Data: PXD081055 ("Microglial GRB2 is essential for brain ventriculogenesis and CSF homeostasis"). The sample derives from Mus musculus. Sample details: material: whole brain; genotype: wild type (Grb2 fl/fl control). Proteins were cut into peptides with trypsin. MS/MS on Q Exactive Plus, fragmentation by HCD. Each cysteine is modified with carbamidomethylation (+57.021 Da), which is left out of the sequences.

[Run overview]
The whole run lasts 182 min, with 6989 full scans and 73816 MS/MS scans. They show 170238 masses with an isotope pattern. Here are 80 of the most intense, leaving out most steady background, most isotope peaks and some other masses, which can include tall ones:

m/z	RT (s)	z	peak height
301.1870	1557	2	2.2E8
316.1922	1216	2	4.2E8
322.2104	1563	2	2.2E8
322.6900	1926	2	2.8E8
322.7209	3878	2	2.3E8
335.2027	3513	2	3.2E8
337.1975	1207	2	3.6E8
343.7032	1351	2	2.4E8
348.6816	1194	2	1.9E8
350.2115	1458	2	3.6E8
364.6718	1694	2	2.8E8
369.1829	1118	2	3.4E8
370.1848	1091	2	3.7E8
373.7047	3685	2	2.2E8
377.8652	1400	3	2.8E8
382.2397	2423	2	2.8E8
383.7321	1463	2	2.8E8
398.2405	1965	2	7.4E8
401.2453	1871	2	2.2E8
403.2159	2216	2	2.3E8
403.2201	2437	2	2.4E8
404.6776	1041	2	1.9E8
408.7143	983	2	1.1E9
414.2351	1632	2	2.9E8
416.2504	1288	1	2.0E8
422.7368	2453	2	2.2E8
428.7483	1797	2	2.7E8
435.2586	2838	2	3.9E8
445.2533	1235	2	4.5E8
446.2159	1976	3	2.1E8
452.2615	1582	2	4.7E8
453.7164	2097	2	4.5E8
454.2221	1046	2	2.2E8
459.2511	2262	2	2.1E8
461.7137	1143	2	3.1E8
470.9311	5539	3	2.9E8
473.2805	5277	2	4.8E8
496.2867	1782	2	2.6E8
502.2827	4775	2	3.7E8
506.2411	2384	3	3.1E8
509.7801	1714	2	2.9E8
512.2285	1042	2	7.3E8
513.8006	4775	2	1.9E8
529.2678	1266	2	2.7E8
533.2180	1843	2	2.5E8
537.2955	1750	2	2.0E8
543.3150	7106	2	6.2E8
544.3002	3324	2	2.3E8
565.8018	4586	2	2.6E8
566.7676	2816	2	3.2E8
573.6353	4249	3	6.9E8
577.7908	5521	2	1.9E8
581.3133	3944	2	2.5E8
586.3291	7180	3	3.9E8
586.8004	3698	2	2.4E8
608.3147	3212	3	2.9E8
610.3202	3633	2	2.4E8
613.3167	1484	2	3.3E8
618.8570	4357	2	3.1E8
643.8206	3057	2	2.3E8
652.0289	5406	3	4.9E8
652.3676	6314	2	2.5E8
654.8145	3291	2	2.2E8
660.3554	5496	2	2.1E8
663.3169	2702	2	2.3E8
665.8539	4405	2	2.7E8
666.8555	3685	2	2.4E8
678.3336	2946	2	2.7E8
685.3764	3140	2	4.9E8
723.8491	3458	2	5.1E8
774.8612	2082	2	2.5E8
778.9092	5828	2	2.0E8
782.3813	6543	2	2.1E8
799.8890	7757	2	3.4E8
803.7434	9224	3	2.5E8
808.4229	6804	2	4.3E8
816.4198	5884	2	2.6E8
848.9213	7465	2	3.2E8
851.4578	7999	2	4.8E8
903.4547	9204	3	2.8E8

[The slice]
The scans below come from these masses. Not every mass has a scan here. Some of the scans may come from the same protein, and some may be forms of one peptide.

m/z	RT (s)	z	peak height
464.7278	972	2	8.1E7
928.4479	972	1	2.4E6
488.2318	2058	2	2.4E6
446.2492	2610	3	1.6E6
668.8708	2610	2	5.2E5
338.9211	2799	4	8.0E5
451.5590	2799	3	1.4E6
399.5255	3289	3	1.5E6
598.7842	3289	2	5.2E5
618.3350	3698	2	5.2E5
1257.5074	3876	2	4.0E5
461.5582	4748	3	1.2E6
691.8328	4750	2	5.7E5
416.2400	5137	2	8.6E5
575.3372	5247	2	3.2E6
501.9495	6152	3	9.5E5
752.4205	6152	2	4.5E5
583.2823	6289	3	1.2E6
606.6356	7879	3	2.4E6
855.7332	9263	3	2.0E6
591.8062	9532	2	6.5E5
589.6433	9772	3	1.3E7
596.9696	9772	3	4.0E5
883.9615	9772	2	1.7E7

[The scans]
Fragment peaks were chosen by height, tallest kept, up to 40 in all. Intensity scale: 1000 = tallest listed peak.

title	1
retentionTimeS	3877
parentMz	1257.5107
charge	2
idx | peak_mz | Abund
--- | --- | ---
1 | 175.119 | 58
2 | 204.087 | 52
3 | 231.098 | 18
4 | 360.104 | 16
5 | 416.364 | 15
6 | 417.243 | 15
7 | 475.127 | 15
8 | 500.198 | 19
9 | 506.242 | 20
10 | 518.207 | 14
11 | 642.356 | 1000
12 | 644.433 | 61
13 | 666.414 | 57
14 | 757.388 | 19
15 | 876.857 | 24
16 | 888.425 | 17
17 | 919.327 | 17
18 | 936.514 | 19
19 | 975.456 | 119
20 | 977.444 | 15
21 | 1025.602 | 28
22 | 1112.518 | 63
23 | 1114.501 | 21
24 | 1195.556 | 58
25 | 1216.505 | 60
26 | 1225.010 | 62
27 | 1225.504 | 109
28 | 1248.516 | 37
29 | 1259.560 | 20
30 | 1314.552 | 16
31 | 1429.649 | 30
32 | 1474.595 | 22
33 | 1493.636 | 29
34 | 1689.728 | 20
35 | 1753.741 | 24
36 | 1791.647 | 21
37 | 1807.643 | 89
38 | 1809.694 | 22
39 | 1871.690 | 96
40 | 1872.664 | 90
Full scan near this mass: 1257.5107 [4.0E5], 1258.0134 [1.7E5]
Ranking:
#1 ASETEEN[Deamidated]GSDSFM[Oxidation]HSMDPQLER: 55%
#2 ASETEENGSDSFM[Oxidation]HSMDPQLER with an M+1 precursor: 35%
Annotated peaks (top candidate):
| m/z | ion |
|---|---|
| 642.356 | y5 |
| 975.456 | y8 |
| 1225.504 | p-CH4SO(2+) |
| 1872.664 | b17 |
| 1112.518 | y9 |
| 1195.556 | y10-CH4SO |
| 175.119 | y1 |
| 1248.516 | p-H2O(2+) |
| 1429.649 | y12-CH4SO |
| 1493.636 | y12 |
| 876.857 | y15(2+) |
| 1259.560 | y10 |
| 500.198 | b5-H2O |
| 757.388 | y6 |
| 231.098 | internal ET |
| 888.425 | y7 |
| 417.243 | y3 |
| 518.207 | b5 |

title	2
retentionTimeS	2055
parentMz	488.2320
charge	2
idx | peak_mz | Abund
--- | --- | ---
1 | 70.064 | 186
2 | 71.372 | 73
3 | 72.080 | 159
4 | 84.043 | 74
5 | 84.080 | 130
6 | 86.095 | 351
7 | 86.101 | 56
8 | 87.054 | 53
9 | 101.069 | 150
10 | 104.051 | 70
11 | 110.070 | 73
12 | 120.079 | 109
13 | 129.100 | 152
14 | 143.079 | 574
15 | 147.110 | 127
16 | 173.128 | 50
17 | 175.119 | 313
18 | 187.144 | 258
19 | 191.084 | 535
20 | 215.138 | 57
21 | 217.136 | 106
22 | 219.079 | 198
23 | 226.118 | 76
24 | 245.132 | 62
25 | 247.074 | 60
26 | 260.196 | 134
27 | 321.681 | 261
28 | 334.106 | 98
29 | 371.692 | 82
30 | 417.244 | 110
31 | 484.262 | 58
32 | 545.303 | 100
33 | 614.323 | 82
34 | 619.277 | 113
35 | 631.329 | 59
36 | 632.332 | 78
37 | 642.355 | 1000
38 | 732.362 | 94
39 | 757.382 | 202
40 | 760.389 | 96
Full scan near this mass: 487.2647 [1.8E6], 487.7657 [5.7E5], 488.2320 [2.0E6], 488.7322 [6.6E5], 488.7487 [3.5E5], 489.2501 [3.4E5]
Ranking:
#1 SMDPQLER: 98%
Annotated peaks:
| m/z | ion |
|---|---|
| 642.355 | y5 |
| 191.084 | a2 |
| 86.095 | imm. L/I |
| 175.119 | y1 |
| 321.681 | y5(2+) |
| 757.382 | y6 |
| 219.079 | b2 |
| 70.064 | imm. P |
| 101.069 | imm. Q |
| 417.244 | y3 |
| 545.303 | y4 |
| 334.106 | b3 |
| 226.118 | internal PQ |
| 84.043 | imm. E-H2O |
| 104.051 | imm. M |
| 247.074 | internal MD |

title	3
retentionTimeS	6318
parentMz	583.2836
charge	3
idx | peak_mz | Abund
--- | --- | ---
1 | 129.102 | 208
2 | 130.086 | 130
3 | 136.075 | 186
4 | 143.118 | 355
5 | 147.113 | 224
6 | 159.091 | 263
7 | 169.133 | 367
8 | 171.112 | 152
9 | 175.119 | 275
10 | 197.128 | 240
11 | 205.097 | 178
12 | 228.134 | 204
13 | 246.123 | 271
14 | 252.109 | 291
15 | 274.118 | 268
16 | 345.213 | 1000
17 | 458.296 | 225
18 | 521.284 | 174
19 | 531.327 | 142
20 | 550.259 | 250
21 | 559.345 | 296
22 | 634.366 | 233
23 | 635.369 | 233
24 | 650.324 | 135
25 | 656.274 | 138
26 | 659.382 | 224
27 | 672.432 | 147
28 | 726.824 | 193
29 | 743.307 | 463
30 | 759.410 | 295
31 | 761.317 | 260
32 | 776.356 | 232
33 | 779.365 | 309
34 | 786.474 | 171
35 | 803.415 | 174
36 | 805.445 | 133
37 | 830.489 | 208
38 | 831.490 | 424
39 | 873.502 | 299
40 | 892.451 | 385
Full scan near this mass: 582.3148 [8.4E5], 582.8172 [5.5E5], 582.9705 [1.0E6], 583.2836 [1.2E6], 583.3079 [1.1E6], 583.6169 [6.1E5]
Ranking:
#1 VPVGDQPPDIEFQIR plus a calcium ion in place of two protons (+37.947 Da), site not determined: 40%
#2 SRSYSSTSIEEAM[Oxidation]KR: 35%
Annotated peaks (top candidate):
| m/z | ion |
|---|---|
| 169.133 | a2 |
| 175.119 | y1 |
| 550.259 | y14(3+) |
| 197.128 | b2 |
| 776.356 | y13(2+) |
| 726.824 | y12(2+) |

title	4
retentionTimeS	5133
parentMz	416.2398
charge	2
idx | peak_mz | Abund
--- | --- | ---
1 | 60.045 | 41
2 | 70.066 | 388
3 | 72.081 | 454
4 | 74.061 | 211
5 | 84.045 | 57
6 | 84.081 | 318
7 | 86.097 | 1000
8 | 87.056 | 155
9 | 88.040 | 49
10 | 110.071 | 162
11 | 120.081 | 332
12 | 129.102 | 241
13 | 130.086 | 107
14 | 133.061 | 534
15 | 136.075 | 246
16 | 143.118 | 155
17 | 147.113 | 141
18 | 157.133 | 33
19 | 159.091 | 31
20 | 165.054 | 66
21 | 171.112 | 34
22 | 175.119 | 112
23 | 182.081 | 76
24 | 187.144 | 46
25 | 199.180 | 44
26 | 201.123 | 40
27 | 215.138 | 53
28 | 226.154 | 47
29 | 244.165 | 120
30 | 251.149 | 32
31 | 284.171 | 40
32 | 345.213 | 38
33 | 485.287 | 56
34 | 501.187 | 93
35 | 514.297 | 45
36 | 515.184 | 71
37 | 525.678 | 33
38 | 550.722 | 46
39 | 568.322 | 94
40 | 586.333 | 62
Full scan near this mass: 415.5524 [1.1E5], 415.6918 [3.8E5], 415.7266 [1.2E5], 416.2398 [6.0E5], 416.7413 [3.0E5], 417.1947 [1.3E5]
Ranking:
#1 KGWLTIN: 90%
Annotated peaks:
| m/z | ion |
|---|---|
| 86.097 | imm. L/I |
| 133.061 | y1 |
| 84.081 | imm. K-NH3 |
| 74.061 | imm. T |
| 87.056 | imm. N |
| 568.322 | b5-H2O |
| 586.333 | b5 |
| 485.287 | b4 |
| 159.091 | imm. W |

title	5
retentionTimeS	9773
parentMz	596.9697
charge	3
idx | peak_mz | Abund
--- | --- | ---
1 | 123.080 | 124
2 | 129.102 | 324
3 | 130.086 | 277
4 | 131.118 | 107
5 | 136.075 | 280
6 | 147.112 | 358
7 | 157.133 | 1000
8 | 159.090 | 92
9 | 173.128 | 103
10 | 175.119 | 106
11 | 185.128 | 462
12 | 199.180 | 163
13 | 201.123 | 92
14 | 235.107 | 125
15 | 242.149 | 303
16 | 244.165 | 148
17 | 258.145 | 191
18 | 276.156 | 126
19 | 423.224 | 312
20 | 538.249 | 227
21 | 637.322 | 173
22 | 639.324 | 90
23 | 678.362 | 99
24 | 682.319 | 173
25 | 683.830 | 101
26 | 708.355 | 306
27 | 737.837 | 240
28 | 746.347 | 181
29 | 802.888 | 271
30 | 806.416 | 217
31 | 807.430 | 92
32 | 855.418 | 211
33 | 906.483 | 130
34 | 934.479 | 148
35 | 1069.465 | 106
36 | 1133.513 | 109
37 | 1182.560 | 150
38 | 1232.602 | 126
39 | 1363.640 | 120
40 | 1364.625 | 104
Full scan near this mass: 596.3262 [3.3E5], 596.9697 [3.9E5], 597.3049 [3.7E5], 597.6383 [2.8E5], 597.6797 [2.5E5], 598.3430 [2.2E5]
Ranking: none found

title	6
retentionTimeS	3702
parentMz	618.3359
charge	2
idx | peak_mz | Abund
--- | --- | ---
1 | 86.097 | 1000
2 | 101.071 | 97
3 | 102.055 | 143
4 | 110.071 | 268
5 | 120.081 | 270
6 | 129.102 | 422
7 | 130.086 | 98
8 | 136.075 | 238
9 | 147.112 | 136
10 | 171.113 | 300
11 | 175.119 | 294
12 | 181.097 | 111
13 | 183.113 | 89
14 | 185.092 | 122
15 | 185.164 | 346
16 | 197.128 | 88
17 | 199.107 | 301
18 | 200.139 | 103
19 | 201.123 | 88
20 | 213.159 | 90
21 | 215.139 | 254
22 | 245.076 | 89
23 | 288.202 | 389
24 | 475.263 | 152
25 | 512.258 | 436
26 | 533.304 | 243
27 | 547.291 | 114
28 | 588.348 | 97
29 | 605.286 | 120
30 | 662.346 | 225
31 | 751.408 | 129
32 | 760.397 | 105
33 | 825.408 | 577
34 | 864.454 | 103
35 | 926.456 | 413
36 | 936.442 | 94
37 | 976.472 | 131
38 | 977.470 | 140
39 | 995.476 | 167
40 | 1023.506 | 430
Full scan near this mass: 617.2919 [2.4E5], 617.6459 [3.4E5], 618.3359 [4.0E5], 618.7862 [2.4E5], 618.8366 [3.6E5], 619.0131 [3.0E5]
Ranking:
#1 LVPTYESASIR: 99%
Annotated peaks:
| m/z | ion |
|---|---|
| 86.097 | imm. L/I |
| 825.408 | y7 |
| 512.258 | y9(2+) |
| 1023.506 | y9 |
| 926.456 | y8 |
| 288.202 | y2 |
| 185.164 | a2 |
| 199.107 | internal PT |
| 171.113 | internal PT-CO |
| 175.119 | y1 |
| 533.304 | y5 |
| 136.075 | imm. Y |
| 662.346 | y6 |
| 102.055 | imm. E |
| 181.097 | internal PT-H2O |
| 213.159 | b2 |
| 183.113 | internal SI-H2O |
| 197.128 | internal VP |
| 201.123 | internal SI |
Probable second peptide in the scan: EIDEYITQAR, 2+, precursor 619.30. Ions: y4 475.263, y5 588.348, y6 751.408, y8 995.476

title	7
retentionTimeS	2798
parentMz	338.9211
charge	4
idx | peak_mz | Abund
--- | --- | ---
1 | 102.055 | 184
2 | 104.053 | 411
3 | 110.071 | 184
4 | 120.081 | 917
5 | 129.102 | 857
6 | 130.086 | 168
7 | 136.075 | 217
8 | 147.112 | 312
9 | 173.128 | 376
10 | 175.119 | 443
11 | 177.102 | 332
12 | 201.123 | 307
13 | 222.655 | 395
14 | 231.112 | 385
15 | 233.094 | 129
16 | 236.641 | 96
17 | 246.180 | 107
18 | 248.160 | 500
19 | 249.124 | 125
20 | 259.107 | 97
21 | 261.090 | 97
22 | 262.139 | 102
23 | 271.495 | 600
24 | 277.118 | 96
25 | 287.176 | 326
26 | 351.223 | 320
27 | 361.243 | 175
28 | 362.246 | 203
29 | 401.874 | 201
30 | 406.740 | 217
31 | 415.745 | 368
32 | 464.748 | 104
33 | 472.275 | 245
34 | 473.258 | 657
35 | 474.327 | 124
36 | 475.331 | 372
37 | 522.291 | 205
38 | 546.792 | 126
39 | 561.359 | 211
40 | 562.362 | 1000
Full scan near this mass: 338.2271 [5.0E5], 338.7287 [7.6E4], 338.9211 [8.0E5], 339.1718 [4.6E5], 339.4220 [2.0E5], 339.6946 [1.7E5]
Ranking:
#1 MEFDEKELRR: 99%
Annotated peaks:
| m/z | ion |
|---|---|
| 120.081 | imm. F |
| 473.258 | y7(2+) |
| 175.119 | y1 |
| 104.053 | imm. M |
| 222.655 | y3(2+) |
| 415.745 | y6(2+) |
| 287.176 | y4(2+) |
| 351.223 | y5(2+) |
| 406.740 | y6-H2O(2+) |
| 102.055 | imm. E |
| 233.094 | a2 |
| 546.792 | y8(2+) |
| 464.748 | y7-NH3(2+) |
| 261.090 | b2 |

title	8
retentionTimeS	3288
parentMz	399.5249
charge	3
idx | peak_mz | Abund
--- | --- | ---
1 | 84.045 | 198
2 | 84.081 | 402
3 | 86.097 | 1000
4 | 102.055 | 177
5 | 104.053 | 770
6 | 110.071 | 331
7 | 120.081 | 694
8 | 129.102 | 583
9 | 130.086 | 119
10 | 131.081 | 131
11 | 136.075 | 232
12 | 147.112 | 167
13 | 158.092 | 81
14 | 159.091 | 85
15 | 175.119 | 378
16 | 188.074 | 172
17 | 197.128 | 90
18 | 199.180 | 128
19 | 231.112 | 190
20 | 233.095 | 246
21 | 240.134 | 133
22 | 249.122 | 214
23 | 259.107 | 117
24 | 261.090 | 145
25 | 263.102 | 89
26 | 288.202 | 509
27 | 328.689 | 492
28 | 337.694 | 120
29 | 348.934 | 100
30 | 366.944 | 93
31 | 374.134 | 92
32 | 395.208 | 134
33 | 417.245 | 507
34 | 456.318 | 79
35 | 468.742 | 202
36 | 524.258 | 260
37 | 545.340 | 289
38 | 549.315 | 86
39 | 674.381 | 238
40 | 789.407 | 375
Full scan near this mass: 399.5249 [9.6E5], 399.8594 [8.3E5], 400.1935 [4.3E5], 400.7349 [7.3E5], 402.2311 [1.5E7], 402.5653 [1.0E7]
Compared with scan 7, the neutral mass is about 156.10 Da lighter. Recurring here: that scan's b2 and y1. Shifted by that mass, divided by the ion's charge: scan 7's y6(2+) to 337.694 (y5(2+) here), y7(2+) to 395.208 (y6(2+) here), y8(2+) to 468.742 (y7(2+) here).
Ranking:
#1 MEFDEKELR: 99%
Annotated peaks:
| m/z | ion |
|---|---|
| 86.097 | imm. L/I |
| 104.053 | imm. M |
| 120.081 | imm. F |
| 288.202 | y2 |
| 417.245 | y3 |
| 328.689 | y5-H2O(2+) |
| 84.081 | imm. K-NH3 |
| 175.119 | y1 |
| 789.407 | y6 |
| 545.340 | y4 |
| 524.258 | y8-H2O(2+) |
| 233.095 | a2 |
| 674.381 | y5 |
| 468.742 | y7(2+) |
| 84.045 | imm. E-H2O |
| 102.055 | imm. E |
| 261.090 | b2 |
| 395.208 | y6(2+) |
| 337.694 | y5(2+) |
| 263.102 | internal FD |
| 158.092 | y1-NH3 |

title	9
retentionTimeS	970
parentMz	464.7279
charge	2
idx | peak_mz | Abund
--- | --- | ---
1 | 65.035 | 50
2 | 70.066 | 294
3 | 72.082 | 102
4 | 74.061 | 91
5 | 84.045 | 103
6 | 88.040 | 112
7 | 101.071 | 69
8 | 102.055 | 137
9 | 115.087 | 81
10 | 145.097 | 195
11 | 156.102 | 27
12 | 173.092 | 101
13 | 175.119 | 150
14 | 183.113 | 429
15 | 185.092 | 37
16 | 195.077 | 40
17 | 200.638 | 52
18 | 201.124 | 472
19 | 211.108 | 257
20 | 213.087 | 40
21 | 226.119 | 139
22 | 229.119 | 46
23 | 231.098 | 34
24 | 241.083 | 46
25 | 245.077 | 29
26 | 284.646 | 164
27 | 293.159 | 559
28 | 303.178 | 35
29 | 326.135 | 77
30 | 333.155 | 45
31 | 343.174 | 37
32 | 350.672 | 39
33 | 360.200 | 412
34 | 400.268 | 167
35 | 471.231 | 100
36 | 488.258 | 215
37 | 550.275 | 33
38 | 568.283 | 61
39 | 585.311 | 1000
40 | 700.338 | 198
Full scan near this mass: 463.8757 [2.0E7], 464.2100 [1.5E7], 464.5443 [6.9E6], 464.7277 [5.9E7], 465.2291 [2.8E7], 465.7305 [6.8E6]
Ranking:
#1 EVDPQGQR: 99%
Annotated peaks:
| m/z | ion |
|---|---|
| 585.311 | y5 |
| 293.159 | y5(2+) |
| 201.124 | a2 |
| 360.200 | y3 |
| 70.066 | imm. P |
| 211.108 | b2-H2O |
| 488.258 | y4 |
| 700.338 | y6 |
| 284.646 | y5-NH3(2+) |
| 175.119 | y1 |
| 226.119 | internal PQ |
| 102.055 | a1 |
| 88.040 | imm. D |
| 84.045 | imm. E-H2O |
| 72.082 | imm. V |
| 471.231 | y4-NH3 |
| 326.135 | b3-H2O |
| 101.071 | imm. Q |
| 568.283 | y5-NH3 |
| 229.119 | b2 |
| 213.087 | internal DP |
| 350.672 | y6(2+) |
| 343.174 | y3-NH3 |
| 185.092 | internal DP-CO |
| 303.178 | y2 |

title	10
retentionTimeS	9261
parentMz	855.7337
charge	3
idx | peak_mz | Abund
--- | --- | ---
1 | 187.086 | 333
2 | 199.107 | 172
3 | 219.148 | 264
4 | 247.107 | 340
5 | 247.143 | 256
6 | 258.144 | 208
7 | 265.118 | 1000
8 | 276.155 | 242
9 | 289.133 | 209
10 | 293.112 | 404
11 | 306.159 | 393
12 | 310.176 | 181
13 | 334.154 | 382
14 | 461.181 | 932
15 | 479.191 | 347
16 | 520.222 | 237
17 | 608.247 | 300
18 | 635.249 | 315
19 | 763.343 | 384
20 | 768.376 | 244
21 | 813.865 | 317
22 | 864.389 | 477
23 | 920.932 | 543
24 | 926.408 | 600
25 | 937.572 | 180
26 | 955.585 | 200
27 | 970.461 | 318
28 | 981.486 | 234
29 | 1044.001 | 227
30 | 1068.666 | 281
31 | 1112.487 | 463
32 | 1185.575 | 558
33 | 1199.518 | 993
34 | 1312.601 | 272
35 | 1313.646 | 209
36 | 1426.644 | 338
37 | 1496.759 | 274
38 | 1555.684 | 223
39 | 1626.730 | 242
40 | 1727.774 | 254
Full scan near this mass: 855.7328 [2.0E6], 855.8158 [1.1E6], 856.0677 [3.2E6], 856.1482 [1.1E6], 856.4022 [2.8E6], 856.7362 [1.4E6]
Ranking:
#1 EYWFVLTAENLSWYKDDEEK: 99%
Annotated peaks:
| m/z | ion |
|---|---|
| 265.118 | a2 |
| 1199.518 | y9 |
| 461.181 | b3-H2O |
| 926.408 | y7 |
| 920.932 | y15(2+) |
| 864.389 | y14(2+) |
| 1112.487 | y8 |
| 293.112 | b2 |
| 306.159 | internal WF-CO |
| 763.343 | y6 |
| 334.154 | internal WF |
| 479.191 | b3 |
| 1426.644 | y11 |
| 970.461 | y16(2+) |
| 813.865 | y13(2+) |
| 635.249 | y5 |
| 608.247 | b4-H2O |
| 1312.601 | y10 |
| 219.148 | internal FV-CO |
| 247.143 | internal FV |
| 1727.774 | y14 |
| 1626.730 | y13 |
| 276.155 | y2 |
| 520.222 | y4 |
| 1044.001 | y17(2+) |
| 1555.684 | y12 |
| 258.144 | y2-H2O |
Probable second peptide in the scan: LKLGEIVTTIPTIGFNVETVEYK, 3+, precursor 855.48. Ions: y2 310.176, y6 768.376, b9 955.585, y8 981.486, b10 1068.666, y10 1185.575, y13 1496.759

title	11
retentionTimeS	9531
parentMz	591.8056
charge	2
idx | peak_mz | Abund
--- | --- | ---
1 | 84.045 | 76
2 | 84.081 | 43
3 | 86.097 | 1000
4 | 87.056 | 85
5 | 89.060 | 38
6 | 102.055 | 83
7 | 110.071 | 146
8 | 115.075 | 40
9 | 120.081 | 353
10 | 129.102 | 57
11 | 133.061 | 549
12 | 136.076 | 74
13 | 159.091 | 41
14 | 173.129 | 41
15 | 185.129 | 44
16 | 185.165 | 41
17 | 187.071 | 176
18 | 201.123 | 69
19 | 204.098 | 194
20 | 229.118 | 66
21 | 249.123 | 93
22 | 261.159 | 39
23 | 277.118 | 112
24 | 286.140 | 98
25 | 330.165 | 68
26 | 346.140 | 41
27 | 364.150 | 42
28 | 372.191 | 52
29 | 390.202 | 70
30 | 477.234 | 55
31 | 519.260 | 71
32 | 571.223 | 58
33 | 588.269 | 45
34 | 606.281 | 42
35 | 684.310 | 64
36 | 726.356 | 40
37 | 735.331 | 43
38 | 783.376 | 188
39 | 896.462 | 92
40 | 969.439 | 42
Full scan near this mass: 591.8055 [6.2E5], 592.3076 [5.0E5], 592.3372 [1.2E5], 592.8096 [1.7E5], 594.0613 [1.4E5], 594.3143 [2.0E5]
Ranking:
#1 EFIFSELLAN: 65%
Annotated peaks:
| m/z | ion |
|---|---|
| 86.097 | imm. L/I |
| 133.061 | y1 |
| 120.081 | imm. F |
| 204.098 | y2 |
| 187.071 | y2-NH3 |
| 277.118 | b2 |
| 249.123 | a2 |
| 87.056 | imm. N |
| 102.055 | a1 |
| 84.045 | imm. E-H2O |
| 519.260 | b4-H2O |
| 390.202 | b3 |
| 330.165 | internal SEL |
| 477.234 | internal IFSE |
| 372.191 | b3-H2O |
| 185.129 | internal LA |
| 735.331 | b6-H2O |
| 364.150 | internal FSE |
| 606.281 | b5-H2O |
| 346.140 | internal FSE-H2O |
| 261.159 | internal FI |

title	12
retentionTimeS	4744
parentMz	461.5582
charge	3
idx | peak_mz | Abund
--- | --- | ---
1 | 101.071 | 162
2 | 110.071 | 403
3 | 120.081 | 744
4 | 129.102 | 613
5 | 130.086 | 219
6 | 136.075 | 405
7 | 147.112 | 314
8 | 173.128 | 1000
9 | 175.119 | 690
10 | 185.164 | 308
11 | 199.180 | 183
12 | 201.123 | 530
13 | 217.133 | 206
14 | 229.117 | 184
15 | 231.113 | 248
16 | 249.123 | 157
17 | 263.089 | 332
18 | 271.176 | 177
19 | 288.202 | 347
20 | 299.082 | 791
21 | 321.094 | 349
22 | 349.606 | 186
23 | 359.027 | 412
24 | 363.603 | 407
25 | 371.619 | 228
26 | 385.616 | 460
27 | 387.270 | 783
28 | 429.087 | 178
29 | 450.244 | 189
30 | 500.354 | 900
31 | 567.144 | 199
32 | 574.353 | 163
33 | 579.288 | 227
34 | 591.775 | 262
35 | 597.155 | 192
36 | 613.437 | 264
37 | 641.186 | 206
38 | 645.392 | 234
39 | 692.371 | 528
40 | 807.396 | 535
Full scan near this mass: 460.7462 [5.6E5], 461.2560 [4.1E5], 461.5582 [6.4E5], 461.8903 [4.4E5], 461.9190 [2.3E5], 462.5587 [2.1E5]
Ranking:
#1 TSGNQDEILVIR and a calcium ion in place of two protons (+37.947 Da), position not fixed by the fragments: 90%
Annotated peaks:
| m/z | ion |
|---|---|
| 500.354 | y4 |
| 387.270 | y3 |
| 175.119 | y1 |
| 288.202 | y2 |
| 613.437 | y5 |
| 641.186 | b6 |
| 271.176 | y2-NH3 |
| 101.071 | imm. Q |

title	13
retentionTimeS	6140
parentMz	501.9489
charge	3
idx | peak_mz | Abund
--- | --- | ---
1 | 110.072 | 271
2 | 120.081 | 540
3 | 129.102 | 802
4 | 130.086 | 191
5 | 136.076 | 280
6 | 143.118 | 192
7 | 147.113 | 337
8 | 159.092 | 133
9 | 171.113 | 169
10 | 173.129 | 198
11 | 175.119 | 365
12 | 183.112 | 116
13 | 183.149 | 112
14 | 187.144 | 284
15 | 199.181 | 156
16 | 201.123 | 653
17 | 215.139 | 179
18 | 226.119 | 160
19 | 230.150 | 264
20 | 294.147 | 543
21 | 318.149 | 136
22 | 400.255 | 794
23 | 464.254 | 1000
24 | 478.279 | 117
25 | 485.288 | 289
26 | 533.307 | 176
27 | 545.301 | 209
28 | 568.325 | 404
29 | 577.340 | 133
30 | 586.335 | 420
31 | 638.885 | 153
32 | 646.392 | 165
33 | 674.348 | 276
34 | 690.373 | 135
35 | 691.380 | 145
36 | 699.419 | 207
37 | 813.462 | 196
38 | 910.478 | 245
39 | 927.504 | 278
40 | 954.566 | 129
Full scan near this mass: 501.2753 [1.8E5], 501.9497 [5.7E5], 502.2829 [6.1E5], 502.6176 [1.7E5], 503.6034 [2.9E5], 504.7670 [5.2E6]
Ranking:
#1 KGWLTINNIGIM[Oxidation]K: 99%
Annotated peaks:
| m/z | ion |
|---|---|
| 464.254 | y4 |
| 129.102 | y1-H2O |
| 400.255 | y4-CH4SO |
| 294.147 | y2 |
| 586.335 | b5 |
| 568.325 | b5-H2O |
| 147.113 | y1 |
| 485.288 | b4 |
| 187.144 | internal LT-CO |
| 927.504 | b8 |
| 674.348 | y6-NH3 |
| 230.150 | y2-CH4SO |
| 910.478 | b8-NH3 |
| 699.419 | b6 |
| 813.462 | b7 |
| 143.118 | internal IG-CO |
| 130.086 | y1-NH3 |
| 215.139 | internal LT |
| 171.113 | internal IG |
| 691.380 | y6 |
| 318.149 | internal GIM[Oxidation] |
| 159.092 | imm. W |
| 577.340 | y5 |

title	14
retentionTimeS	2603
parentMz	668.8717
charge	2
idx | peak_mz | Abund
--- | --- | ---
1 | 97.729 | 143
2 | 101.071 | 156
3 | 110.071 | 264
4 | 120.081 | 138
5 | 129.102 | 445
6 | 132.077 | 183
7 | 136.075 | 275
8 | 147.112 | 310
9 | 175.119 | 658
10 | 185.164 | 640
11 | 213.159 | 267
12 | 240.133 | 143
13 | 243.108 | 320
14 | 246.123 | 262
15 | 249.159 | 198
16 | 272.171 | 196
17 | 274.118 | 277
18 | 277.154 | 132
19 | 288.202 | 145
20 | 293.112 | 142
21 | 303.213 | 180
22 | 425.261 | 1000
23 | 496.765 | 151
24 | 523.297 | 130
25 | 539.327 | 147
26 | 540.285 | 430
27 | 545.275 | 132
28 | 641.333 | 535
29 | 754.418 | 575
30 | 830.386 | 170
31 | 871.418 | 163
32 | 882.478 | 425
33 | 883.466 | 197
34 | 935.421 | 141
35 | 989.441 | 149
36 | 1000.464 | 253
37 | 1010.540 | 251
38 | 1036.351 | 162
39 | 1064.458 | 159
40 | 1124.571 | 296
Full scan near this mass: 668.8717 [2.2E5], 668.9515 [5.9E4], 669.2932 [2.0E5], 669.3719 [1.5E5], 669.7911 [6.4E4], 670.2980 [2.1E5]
Ranking:
#1 VLNQQLTN[Deamidated]HIR: 99%
Annotated peaks:
| m/z | ion |
|---|---|
| 425.261 | y3 |
| 175.119 | y1 |
| 185.164 | a2 |
| 754.418 | y6 |
| 641.333 | y5 |
| 540.285 | y4 |
| 882.478 | y7 |
| 243.108 | internal NQ |
| 1124.571 | y9 |
| 213.159 | b2 |
| 110.071 | imm. H |
| 1010.540 | y8 |
| 101.071 | imm. Q |
| 496.765 | y8-H2O(2+) |
| 288.202 | y2 |

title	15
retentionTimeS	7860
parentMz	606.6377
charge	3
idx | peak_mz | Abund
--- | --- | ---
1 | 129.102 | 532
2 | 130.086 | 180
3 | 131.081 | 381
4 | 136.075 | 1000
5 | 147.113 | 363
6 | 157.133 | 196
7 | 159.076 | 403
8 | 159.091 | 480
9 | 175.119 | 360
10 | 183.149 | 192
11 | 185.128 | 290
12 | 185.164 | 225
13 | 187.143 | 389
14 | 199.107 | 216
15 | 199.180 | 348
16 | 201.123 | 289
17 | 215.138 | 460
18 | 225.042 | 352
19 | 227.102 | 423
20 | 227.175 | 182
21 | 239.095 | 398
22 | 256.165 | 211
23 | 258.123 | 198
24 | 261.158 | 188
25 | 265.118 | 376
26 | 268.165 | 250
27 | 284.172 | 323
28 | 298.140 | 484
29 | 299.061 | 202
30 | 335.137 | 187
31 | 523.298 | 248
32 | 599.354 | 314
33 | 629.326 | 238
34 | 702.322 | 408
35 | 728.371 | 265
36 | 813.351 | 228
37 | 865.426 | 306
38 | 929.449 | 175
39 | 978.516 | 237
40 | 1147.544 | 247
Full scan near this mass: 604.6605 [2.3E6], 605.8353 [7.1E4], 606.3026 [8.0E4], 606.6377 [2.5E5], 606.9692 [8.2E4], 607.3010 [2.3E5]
Ranking:
#1 SATPEALAFVQAMTDHK with an M+1 precursor: 90%
Annotated peaks:
| m/z | ion |
|---|---|
| 129.102 | y1-H2O |
| 298.140 | internal PEA |
| 702.322 | y6 |
| 159.076 | b2 |
| 131.081 | a2 |
| 147.113 | y1 |
| 284.172 | y2 |
| 865.426 | y16(2+) |
| 1147.544 | y10 |
| 629.326 | internal PEALAF |
| 813.351 | y7-NH3 |
| 256.165 | internal ALA |
| 130.086 | y1-NH3 |
| 929.449 | y8 |

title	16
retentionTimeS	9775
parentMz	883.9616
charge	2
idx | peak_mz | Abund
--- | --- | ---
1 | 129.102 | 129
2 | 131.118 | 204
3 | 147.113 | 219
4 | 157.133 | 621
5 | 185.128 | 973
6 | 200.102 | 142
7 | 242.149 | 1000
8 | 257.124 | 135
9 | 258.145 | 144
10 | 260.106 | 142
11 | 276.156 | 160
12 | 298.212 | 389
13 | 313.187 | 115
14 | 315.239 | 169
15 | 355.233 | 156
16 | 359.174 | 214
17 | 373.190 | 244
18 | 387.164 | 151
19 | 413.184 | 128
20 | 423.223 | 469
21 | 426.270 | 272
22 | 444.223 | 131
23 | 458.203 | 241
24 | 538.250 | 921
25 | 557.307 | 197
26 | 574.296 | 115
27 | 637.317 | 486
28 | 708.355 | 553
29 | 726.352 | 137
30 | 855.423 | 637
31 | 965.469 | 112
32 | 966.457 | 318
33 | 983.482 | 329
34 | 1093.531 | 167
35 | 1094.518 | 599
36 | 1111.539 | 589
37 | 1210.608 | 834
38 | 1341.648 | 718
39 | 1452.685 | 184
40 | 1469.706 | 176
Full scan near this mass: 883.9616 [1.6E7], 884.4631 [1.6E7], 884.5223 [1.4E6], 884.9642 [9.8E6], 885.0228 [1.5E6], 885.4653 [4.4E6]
Ranking:
#1 ALLQMVQQFAVDFEK: 99%
Annotated peaks:
| m/z | ion |
|---|---|
| 242.149 | internal LQ |
| 185.128 | b2 |
| 538.250 | y4 |
| 1210.608 | y10 |
| 1341.648 | y11 |
| 855.423 | y7 |
| 157.133 | a2 |
| 1094.518 | y9-NH3 |
| 1111.539 | y9 |
| 708.355 | y6 |
| 637.317 | y5 |
| 423.223 | y3 |
| 298.212 | b3 |
| 983.482 | y8 |
| 966.457 | y8-NH3 |
| 426.270 | b4 |
| 373.190 | internal LQM |
| 147.113 | y1 |
| 359.174 | internal QMV |
| 557.307 | b5 |
| 1452.685 | y12-NH3 |
| 1469.706 | y12 |
| 1093.531 | y9-H2O |
| 276.156 | y2 |
| 355.233 | internal LLQ |
| 258.145 | y2-H2O |
| 260.106 | internal QM |
| 726.352 | y12-H2O(2+) |
| 257.124 | internal QQ |
| 129.102 | y1-H2O |
| 965.469 | y8-H2O |

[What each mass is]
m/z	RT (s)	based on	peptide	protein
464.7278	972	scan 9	EVDPQGQR	Dnm1
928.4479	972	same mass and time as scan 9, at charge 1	EVDPQGQR	Dnm1
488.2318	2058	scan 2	SMDPQLER	Dnm1 (or a close relative)
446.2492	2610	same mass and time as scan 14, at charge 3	VLNQQLTN[Deamidated]HIR	Dnm1 (or a close relative)
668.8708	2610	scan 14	VLNQQLTN[Deamidated]HIR	Dnm1 (or a close relative)
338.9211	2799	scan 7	MEFDEKELRR	Dnm1
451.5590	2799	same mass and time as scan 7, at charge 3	MEFDEKELRR	Dnm1
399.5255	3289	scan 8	MEFDEKELR	Dnm1
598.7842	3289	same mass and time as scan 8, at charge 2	MEFDEKELR	Dnm1
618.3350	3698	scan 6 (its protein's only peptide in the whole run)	LVPTYESASIR	Chat (rests on one peptide)
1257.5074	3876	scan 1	ASETEEN[Deamidated]GSDSFM[Oxidation]HSMDPQLER (uncertain)	Dnm1
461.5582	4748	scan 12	TSGNQDEILVIR + a calcium ion in place of two protons (+37.947 Da) (site open)	Dnm1
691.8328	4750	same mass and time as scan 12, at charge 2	TSGNQDEILVIR plus a calcium ion in place of two protons (+37.947 Da), site not determined	Dnm1
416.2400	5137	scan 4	KGWLTIN	Dnm1
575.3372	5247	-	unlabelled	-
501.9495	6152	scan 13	KGWLTINNIGIM[Oxidation]K	Dnm1
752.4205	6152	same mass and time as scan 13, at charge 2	KGWLTINNIGIM[Oxidation]K	Dnm1
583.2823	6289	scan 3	VPVGDQPPDIEFQIR + a calcium ion in place of two protons (+37.947 Da) (site open) (only a guess)	Dnm1, if the peptide is right
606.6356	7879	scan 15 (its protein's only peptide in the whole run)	SATPEALAFVQAMTDHK with an M+1 precursor	Chat (rests on one peptide)
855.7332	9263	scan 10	EYWFVLTAENLSWYKDDEEK	Dnm1
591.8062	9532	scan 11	EFIFSELLAN (uncertain)	Dnm1, if the peptide is right
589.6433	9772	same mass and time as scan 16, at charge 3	ALLQMVQQFAVDFEK	Dnm1 (or a close relative)
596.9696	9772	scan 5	unlabelled	-
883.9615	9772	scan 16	ALLQMVQQFAVDFEK	Dnm1 (or a close relative)

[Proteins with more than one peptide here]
- Scans 1, 2, 4, 7, 8, 9, 10, 12, 13, 14 and 16: 11 peptides of Dynamin-1 (Dnm1, P39053). These scans cover residues 192-199, 280-290, 328-342, 377-386, 511-535, 540-559 and 636-657 of its 867 residues. 3 of the peptides could also come from a close relative. Scans 3 and 11 may belong here too.
- Scans 6 and 15: 2 peptides of Choline O-acetyltransferase (Chat, Q03059). These scans cover residues 443-453 and 465-481 of its 641 residues.